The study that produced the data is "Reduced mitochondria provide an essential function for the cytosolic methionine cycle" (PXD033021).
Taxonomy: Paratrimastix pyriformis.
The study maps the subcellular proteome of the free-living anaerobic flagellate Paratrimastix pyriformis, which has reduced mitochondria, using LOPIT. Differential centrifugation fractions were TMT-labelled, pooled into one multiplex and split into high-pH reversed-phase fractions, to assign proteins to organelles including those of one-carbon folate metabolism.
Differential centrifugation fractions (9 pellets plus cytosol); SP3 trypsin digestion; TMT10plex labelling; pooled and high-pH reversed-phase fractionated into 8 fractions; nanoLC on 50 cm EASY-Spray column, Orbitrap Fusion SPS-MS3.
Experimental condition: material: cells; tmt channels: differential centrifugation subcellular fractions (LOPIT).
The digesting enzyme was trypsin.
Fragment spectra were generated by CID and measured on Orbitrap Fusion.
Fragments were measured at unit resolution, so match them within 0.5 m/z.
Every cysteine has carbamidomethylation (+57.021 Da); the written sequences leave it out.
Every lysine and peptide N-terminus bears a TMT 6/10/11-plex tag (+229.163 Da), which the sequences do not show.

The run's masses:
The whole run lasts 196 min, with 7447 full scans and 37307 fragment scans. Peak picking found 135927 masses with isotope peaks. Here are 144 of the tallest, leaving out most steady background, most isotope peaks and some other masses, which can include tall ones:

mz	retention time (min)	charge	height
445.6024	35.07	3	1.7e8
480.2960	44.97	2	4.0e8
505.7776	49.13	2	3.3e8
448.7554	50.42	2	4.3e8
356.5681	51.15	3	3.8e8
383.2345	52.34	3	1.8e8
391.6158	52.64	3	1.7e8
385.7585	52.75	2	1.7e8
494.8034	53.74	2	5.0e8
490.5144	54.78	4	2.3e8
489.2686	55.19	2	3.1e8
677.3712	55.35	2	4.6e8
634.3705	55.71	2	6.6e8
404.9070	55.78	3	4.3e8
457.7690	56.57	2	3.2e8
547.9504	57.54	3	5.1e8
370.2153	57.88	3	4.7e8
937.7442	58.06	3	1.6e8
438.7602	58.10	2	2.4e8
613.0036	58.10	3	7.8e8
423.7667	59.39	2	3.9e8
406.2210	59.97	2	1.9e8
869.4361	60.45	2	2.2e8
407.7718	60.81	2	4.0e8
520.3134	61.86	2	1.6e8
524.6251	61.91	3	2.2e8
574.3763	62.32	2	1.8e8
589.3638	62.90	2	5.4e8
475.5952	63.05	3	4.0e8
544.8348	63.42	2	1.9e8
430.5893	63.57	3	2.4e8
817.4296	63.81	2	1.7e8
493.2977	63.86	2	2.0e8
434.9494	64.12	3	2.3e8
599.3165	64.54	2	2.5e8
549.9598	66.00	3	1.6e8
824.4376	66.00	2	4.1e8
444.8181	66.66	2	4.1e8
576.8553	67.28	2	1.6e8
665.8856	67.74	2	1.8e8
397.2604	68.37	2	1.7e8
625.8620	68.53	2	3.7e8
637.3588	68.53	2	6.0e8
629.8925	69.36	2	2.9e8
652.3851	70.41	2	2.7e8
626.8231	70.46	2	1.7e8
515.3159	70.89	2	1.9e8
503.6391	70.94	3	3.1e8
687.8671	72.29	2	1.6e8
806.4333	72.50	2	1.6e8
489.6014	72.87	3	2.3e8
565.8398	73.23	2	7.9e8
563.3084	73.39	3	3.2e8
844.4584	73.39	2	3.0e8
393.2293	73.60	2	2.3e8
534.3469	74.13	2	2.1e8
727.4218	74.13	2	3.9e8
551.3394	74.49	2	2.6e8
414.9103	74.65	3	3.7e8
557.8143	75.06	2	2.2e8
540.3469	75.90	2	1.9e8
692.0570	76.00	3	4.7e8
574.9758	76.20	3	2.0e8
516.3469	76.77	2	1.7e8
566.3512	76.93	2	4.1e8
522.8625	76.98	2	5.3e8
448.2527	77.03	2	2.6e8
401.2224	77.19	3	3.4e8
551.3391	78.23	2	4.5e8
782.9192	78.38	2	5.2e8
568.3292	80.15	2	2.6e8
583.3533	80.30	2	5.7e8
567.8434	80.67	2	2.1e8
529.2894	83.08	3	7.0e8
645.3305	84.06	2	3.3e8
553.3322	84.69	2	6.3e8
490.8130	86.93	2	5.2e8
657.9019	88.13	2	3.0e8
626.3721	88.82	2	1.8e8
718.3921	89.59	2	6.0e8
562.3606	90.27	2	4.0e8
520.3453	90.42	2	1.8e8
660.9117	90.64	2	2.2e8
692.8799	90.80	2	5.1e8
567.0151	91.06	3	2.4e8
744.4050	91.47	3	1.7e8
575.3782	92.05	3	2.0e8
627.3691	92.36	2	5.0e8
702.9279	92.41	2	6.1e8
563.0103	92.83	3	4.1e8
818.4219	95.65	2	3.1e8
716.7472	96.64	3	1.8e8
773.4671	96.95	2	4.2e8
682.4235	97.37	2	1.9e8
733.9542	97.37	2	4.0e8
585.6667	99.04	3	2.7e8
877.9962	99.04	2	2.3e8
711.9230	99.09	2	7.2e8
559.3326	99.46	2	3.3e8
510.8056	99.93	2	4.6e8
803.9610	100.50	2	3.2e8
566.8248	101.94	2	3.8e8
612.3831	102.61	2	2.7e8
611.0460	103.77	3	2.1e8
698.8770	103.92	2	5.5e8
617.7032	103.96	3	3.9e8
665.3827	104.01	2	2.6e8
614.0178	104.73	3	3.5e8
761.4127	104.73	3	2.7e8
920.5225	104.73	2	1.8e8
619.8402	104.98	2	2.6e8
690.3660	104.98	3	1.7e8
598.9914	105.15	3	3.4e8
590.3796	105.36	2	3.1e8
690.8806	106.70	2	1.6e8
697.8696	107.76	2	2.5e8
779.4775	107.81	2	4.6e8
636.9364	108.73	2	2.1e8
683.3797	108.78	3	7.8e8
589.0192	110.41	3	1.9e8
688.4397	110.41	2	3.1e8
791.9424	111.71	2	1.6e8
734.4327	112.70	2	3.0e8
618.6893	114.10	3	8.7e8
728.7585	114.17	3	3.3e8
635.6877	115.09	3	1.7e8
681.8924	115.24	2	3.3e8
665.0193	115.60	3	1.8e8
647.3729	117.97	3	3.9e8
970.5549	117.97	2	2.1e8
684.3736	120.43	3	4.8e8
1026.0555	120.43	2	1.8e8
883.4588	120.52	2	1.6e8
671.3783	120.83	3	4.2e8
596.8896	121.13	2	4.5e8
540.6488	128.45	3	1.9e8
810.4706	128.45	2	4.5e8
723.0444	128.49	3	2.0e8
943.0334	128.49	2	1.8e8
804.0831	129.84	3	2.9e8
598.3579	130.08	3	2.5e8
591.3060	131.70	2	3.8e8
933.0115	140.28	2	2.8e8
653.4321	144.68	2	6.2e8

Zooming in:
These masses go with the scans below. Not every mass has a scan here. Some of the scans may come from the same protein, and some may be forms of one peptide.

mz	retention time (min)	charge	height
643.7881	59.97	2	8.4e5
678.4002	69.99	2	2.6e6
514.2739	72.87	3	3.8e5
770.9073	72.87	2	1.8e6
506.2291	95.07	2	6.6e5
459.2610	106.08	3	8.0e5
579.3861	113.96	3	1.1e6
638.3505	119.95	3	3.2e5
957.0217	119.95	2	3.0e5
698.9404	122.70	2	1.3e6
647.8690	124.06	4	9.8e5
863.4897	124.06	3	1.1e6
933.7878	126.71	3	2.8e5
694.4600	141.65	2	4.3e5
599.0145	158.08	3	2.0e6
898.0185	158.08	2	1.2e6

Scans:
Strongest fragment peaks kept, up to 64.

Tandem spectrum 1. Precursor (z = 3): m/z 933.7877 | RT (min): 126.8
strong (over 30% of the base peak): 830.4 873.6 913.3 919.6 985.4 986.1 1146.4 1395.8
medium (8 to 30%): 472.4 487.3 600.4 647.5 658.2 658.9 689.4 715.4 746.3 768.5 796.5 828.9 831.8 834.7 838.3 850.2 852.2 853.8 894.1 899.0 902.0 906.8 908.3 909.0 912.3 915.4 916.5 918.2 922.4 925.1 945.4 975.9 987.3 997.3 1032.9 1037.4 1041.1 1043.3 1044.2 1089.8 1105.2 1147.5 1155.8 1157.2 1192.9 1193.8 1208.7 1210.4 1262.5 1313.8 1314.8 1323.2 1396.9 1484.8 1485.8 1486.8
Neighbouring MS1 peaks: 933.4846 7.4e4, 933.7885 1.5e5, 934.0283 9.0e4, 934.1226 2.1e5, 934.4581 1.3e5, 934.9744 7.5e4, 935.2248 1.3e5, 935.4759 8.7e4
Possible peptides:
* WAIDDDRVDFEATGETASLMATR | secure, 99%
From: Gamma-tubulin complex component 3 (PAPYR_10137, A0ABQ8U6Q9)
Assignments: 487.3: b2 | 600.4: b3 | 715.4: b4 | 796.5: b11^2+ | 830.4: b5 | 831.8: b12^2+ | 850.2: y16^2+ or y8 | 873.6: b13-18^2+ | 902.0: b14-18^2+ | 945.4: b6 | 985.4: y18^2+ | 1043.3: y19^2+ | 1105.2: b18^2+ | 1157.2: y21^2+ | 1192.9: y22^2+ | 1208.7: y12 | 1262.5: b21^2+ | 1484.8: y14 | 1485.8: y14 isotope

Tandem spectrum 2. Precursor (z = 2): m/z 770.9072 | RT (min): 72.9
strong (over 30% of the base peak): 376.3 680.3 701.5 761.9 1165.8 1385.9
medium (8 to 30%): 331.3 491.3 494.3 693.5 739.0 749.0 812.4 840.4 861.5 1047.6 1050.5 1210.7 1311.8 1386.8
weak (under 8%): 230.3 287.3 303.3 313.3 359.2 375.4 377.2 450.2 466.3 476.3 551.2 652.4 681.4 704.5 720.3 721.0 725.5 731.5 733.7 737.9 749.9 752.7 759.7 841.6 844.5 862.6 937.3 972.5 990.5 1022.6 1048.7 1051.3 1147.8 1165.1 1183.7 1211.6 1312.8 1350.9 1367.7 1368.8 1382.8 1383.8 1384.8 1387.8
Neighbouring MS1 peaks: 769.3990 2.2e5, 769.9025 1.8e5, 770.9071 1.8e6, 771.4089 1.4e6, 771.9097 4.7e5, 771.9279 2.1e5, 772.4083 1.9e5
Possible peptides:
* TYGECPIDK | secure, 99%
From: Poly(A) RNA polymerase mitochondrial-like central palm domain-containing protein (PAPYR_9009, A0ABQ8UF20)
Assignments: 303.3: a1 | 331.3: b1 | 359.2: y1-17 | 376.3: y1 | 377.2: y1 isotope | 466.3: a2 | 476.3: b2-18 | 491.3: y2 | 494.3: b2 | 551.2: b3 | 652.4: a4 | 680.3: b4 | 681.4: b4 isotope | 701.5: y4 | 761.9: precursor-18^2+ | 812.4: a5 | 840.4: b5 | 844.5: y5-17 | 861.5: y5 | 862.6: y5 isotope | 972.5: y6-18 | 990.5: y6 | 1022.6: a7 | 1047.6: y7 | 1048.7: y7 isotope | 1050.5: b7 | 1210.7: y8 | 1211.6: y8 isotope

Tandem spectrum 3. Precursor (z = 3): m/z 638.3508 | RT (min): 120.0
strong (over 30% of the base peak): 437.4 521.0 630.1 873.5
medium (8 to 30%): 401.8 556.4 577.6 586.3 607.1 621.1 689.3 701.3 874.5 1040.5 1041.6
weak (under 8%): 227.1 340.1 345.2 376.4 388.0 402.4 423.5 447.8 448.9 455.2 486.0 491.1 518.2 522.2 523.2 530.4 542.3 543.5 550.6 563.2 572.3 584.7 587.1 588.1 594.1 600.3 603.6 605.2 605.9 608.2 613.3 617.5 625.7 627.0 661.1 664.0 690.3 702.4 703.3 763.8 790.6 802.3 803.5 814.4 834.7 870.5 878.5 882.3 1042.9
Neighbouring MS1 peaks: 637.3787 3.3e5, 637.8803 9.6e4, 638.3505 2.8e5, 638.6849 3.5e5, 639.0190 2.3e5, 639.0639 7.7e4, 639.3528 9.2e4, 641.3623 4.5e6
Possible peptides:
* GTPGFLAPELDPTAAAR | secure, 99%
From: Protein kinase domain-containing protein (PAPYR_4606, A0ABQ8UMT7)
Assignments: 401.8: b6^2+ | 437.4: b7^2+ | 521.0: y10^2+ | 542.3: b4 | 556.4: y11^2+ | 586.3: y6 | 587.1: y6 isotope | 607.1: b10^2+ | 689.3: b5 | 690.3: b5 isotope | 701.3: y7 | 702.4: y7 isotope | 802.3: b6 | 814.4: y8 | 873.5: b7 | 874.5: b7 isotope | 1040.5: y10

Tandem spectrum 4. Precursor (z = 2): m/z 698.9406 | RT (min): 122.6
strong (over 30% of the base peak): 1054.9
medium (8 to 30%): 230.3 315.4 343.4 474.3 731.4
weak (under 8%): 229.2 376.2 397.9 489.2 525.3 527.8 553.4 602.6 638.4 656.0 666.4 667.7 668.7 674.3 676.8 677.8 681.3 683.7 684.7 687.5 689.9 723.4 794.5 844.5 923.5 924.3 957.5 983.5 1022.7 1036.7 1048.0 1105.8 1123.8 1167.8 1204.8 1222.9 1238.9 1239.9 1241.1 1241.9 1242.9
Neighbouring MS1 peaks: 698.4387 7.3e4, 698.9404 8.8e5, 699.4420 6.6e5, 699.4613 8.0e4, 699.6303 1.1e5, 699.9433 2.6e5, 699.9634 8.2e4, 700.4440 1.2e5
Possible peptides:
* LPLLGAEVTVR | secure, 99%
From: Signal peptide peptidase family protein (PAPYR_3589, A0ABQ8UTZ7)
Assignments: 315.4: a1 | 343.4: b1 | 474.3: y4 | 553.4: b3 | 666.4: b4 | 689.9: precursor-18^2+ | 723.4: b5 | 731.4: y7 | 794.5: b6 | 844.5: y8 | 923.5: b7 | 1022.7: b8 | 1054.9: y10 | 1123.8: b9 | 1204.8: b10-18

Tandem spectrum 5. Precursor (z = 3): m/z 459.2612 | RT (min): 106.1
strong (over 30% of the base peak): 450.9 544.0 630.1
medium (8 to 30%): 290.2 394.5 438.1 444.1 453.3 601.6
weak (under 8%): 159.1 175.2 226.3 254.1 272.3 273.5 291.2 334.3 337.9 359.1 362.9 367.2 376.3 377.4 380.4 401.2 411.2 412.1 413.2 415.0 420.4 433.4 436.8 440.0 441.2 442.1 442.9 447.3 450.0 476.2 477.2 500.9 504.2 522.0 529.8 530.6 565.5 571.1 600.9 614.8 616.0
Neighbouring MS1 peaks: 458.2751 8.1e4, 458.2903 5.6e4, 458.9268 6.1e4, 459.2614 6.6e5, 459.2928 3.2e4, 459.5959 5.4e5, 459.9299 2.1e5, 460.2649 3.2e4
Possible peptides:
* HHLGLLWN[Deamidated]GV | probable, 95%
From: Signal peptide peptidase family protein (PAPYR_3589, A0ABQ8UTZ7)
Assignments: 159.1: imm. W | 175.2: y2 | 290.2: y3 | 337.9: b4^2+ | 394.5: b5^2+ | 450.9: b6^2+ | 453.3: precursor-18^3+ | 476.2: y4 | 477.2: y4 isotope | 544.0: b7^2+ | 601.6: b8^2+ | 630.1: b9^2+

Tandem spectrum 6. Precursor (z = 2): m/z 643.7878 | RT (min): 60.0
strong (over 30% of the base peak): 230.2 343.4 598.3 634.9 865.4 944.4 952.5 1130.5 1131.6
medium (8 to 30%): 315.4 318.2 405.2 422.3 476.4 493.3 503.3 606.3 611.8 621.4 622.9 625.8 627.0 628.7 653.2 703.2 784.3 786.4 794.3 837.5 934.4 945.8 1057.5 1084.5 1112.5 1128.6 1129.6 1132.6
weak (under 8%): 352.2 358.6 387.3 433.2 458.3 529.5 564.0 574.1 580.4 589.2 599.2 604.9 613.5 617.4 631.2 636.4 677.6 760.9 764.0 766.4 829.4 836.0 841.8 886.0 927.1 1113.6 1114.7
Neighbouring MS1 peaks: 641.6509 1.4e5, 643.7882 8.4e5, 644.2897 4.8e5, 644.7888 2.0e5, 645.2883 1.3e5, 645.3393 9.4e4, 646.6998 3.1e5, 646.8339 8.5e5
Possible peptides:
* ICMCASCR | secure, 99%
From: Uncharacterized protein (PAPYR_5158, A0ABQ8UI33)
Assignments: 315.4: a1 | 318.2: y5-18^2+ or y2-17 | 343.4: b1 | 405.2: y3-17 | 422.3: y3 | 493.3: y4 | 503.3: b2 | 606.3: a3 | 634.9: precursor-18^2+ | 653.2: y5 | 784.3: y6 | 794.3: b4 | 865.4: b5 | 927.1: y7-17 | 934.4: b6-18 | 944.4: y7 | 952.5: b6 | 1112.5: b7 | 1113.6: b7 isotope

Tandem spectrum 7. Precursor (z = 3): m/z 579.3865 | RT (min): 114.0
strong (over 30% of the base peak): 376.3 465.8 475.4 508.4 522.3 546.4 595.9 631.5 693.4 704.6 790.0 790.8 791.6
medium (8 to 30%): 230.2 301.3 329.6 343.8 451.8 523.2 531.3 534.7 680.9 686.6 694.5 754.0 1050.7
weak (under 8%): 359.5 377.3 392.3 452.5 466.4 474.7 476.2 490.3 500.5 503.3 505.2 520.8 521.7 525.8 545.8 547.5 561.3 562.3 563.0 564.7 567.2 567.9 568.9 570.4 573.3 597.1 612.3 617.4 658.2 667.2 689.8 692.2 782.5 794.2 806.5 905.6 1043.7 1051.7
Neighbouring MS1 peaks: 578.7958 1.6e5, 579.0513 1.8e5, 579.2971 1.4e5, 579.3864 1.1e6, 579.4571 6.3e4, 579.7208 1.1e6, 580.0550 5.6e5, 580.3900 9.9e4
Possible peptides:
* VKPFLFAVK | secure, 99%
From: Poly(A) RNA polymerase mitochondrial-like central palm domain-containing protein (PAPYR_9009, A0ABQ8UF20)
Assignments: 301.3: a1 | 343.8: b2^2+ | 376.3: y1 | 377.3: y1 isotope | 392.3: b3^2+ | 465.8: b4^2+ | 475.4: y2 | 476.2: y2 isotope | 522.3: b5^2+ | 525.8: y7^2+ | 546.4: y3 | 547.5: y3 isotope | 595.9: b6^2+ | 631.5: b7^2+ | 680.9: b8^2+ | 686.6: b2 | 693.4: y4 | 694.5: y4 isotope | 704.6: y8^2+ | 806.5: y5 | 1043.7: b5 | 1050.7: y7 | 1051.7: y7 isotope

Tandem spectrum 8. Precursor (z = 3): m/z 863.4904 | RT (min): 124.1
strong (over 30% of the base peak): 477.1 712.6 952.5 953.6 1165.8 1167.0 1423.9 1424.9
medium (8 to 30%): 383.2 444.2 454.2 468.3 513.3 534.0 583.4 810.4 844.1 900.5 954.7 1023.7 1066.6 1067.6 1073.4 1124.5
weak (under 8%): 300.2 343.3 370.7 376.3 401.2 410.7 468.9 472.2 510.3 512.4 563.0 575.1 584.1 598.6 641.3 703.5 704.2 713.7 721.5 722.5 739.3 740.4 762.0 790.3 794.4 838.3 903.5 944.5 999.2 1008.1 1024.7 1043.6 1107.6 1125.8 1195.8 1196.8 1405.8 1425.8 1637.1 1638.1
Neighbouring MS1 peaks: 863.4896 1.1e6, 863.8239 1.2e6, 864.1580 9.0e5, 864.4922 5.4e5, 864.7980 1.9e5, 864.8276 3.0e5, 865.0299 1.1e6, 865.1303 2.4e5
Possible peptides:
* LTPPTVDLVPMATAPDVQHK | secure, 99%
From: Signal peptide peptidase family protein (PAPYR_3589, A0ABQ8UTZ7)
Assignments: 343.3: b1 | 376.3: y1 | 444.2: b2 | 477.1: y6^2+ or b7^2+ | 512.4: y7^2+ | 513.3: y2 | 534.0: b8^2+ | 563.0: y8^2+ | 583.4: b9^2+ | 641.3: y3 | 703.5: y11-18^2+ | 712.6: y11^2+ | 721.5: b5-18 | 739.3: b5 | 740.4: y4 | 762.0: y12^2+ | 952.5: y6 | 953.6: b7 | 954.7: b7 isotope | 1023.7: y7 | 1066.6: b8 | 1073.4: y18^2+ | 1124.5: y8 | 1165.8: b9 | 1167.0: b9 isotope | 1195.8: y9 | 1196.8: y9 isotope | 1423.9: y11 | 1424.9: y11 isotope | 1637.1: b14 | 1638.1: b14 isotope

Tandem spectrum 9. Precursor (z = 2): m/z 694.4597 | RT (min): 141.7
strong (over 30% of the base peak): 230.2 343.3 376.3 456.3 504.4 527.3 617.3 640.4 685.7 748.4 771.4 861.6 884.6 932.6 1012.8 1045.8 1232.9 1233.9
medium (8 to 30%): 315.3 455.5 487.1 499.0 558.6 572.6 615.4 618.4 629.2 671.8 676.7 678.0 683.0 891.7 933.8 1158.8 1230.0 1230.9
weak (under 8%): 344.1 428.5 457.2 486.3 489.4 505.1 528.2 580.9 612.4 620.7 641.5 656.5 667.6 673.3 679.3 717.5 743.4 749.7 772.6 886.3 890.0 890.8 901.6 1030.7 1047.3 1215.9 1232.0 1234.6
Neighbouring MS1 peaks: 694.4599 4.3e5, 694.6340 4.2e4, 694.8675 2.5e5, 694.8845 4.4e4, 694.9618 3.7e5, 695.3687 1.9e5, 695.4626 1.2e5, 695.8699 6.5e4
Possible peptides:
* LLALMLQK | secure, 99%
From: Gamma-tubulin complex component 3 (PAPYR_10137, A0ABQ8U6Q9)
Assignments: 315.3: a1 | 343.3: b1 | 376.3: y1 | 428.5: a2 | 456.3: b2 | 457.2: b2 isotope | 486.3: y2-18 | 504.4: y2 | 527.3: b3 | 528.2: b3 isotope | 612.4: a4 | 617.3: y3 | 618.4: y3 isotope | 640.4: b4 | 641.5: b4 isotope | 685.7: precursor-18^2+ | 748.4: y4 | 771.4: b5 | 772.6: b5 isotope | 861.6: y5 | 884.6: b6 | 932.6: y6 | 933.8: y6 isotope | 1012.8: b7 | 1045.8: y7

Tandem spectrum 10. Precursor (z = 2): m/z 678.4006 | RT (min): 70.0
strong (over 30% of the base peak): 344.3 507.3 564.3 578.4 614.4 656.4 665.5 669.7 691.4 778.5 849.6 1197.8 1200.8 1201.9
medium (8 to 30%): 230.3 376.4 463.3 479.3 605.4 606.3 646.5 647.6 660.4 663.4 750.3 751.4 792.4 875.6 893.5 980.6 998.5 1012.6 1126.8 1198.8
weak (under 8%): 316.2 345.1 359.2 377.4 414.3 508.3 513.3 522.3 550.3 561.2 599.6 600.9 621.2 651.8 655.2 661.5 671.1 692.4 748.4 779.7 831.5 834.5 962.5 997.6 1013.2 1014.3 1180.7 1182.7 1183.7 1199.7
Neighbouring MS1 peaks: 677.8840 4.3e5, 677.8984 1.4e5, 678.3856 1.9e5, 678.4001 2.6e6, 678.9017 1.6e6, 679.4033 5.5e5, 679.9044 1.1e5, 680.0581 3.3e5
Possible peptides:
* NYALTTSK | secure, 99%
From: Topoisomerase I C-terminal domain-containing protein (PAPYR_2205, A0ABQ8UPT7)
Assignments: 316.2: a1 | 344.3: b1 | 359.2: y1-17 | 376.4: y1 | 377.4: y1 isotope | 463.3: y2 | 479.3: a2 | 507.3: b2 | 508.3: b2 isotope | 550.3: a3 | 561.2: b3-17 | 564.3: y3 | 578.4: b3 | 663.4: a4 | 665.5: y4 | 669.7: precursor-18^2+ | 691.4: b4 | 692.4: b4 isotope | 778.5: y5 | 779.7: y5 isotope | 792.4: b5 | 831.5: y6-18 | 849.6: y6 | 875.6: b6-18 | 893.5: b6 | 962.5: b7-18 | 980.6: b7 | 1012.6: y7

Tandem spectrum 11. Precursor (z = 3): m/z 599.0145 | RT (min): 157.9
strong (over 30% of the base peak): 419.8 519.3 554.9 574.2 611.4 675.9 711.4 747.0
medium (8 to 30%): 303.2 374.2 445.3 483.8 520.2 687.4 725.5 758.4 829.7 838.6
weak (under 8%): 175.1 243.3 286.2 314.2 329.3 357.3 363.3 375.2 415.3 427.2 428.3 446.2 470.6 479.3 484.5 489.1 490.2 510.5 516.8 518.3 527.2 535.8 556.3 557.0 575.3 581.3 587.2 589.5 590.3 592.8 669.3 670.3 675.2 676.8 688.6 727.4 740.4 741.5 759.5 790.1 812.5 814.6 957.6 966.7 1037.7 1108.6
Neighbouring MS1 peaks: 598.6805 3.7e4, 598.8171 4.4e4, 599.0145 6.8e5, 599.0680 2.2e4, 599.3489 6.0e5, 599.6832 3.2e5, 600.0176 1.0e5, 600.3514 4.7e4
Possible peptides:
* VPADLLQAALEAAQR | secure, 99%
From: Cytidine deaminase (PAPYR_1093, A0ABQ8UWF9)
Assignments: 175.1: y1 | 303.2: y2 | 329.3: b1 | 374.2: y3 | 375.2: y3 isotope | 419.8: b6^2+ | 428.3: y4-17 | 445.3: y4 | 446.2: y4 isotope | 483.8: b7^2+ | 510.5: b8-18^2+ | 519.3: b8^2+ | 535.8: y10^2+ | 554.9: b9^2+ | 556.3: y5-18 | 574.2: y5 | 575.3: y5 isotope | 611.4: b10^2+ | 669.3: y6-18 | 675.9: b11^2+ | 687.4: y6 | 711.4: b12^2+ | 725.5: b5 | 740.4: y7-18 | 741.5: y7-18 isotope | 747.0: b13^2+ | 758.4: y7 | 759.5: y7 isotope | 838.6: b6 | 957.6: y9 | 966.7: b7 | 1037.7: b8 | 1108.6: b9

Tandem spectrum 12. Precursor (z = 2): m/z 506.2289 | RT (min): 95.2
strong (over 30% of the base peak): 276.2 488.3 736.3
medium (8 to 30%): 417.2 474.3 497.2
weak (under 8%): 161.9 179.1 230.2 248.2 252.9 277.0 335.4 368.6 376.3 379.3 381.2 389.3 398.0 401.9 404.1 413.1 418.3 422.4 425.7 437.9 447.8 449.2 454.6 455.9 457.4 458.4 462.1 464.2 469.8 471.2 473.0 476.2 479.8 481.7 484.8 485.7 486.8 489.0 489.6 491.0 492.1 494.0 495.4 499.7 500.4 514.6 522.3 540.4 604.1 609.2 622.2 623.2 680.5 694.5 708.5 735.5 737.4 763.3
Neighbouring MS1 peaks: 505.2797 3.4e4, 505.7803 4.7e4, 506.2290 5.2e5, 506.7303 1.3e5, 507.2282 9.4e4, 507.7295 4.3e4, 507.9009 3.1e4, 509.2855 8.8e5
Possible peptides: unknown

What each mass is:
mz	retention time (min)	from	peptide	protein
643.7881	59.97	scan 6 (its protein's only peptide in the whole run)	ICMCASCR	Uncharacterized protein (A0ABQ8UI33) (rests on one peptide)
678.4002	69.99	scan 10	NYALTTSK	Topoisomerase I C-terminal domain-containing protein (A0ABQ8UPT7)
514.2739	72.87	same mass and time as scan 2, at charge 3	TYGECPIDK	Poly(A) RNA polymerase mitochondrial-like central palm domain-containing protein (A0ABQ8UF20)
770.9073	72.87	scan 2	TYGECPIDK	Poly(A) RNA polymerase mitochondrial-like central palm domain-containing protein (A0ABQ8UF20)
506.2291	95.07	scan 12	unassigned	-
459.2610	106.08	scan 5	HHLGLLWN[Deamidated]GV	Signal peptide peptidase family protein (A0ABQ8UTZ7)
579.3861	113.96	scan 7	VKPFLFAVK	Poly(A) RNA polymerase mitochondrial-like central palm domain-containing protein (A0ABQ8UF20)
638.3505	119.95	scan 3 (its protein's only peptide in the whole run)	GTPGFLAPELDPTAAAR	Protein kinase domain-containing protein (A0ABQ8UMT7) (rests on one peptide)
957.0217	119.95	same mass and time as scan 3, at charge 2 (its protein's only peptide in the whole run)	GTPGFLAPELDPTAAAR	Protein kinase domain-containing protein (A0ABQ8UMT7) (rests on one peptide)
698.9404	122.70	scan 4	LPLLGAEVTVR	Signal peptide peptidase family protein (A0ABQ8UTZ7)
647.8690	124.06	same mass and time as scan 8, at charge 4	LTPPTVDLVPMATAPDVQHK	Signal peptide peptidase family protein (A0ABQ8UTZ7)
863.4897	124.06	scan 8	LTPPTVDLVPMATAPDVQHK	Signal peptide peptidase family protein (A0ABQ8UTZ7)
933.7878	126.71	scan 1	WAIDDDRVDFEATGETASLMATR	Gamma-tubulin complex component 3 (A0ABQ8U6Q9)
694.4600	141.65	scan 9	LLALMLQK	Gamma-tubulin complex component 3 (A0ABQ8U6Q9)
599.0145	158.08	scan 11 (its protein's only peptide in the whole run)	VPADLLQAALEAAQR	Cytidine deaminase (A0ABQ8UWF9) (rests on one peptide)
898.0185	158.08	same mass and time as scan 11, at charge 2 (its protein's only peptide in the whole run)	VPADLLQAALEAAQR	Cytidine deaminase (A0ABQ8UWF9) (rests on one peptide)

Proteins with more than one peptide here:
- Scans 1 and 9: 2 peptides of Gamma-tubulin complex component 3 (PAPYR_10137, A0ABQ8U6Q9). These scans cover residues 152-159 and 552-574 of its 633 residues.
- Scans 2 and 7: 2 peptides of Poly(A) RNA polymerase mitochondrial-like central palm domain-containing protein (PAPYR_9009, A0ABQ8UF20). These scans cover residues 286-294 and 443-451 of its 635 residues.
- Scans 4, 5 and 8: 3 peptides of Signal peptide peptidase family protein (PAPYR_3589, A0ABQ8UTZ7). These scans cover residues 142-152, 279-298 and 372-381 of its 381 residues.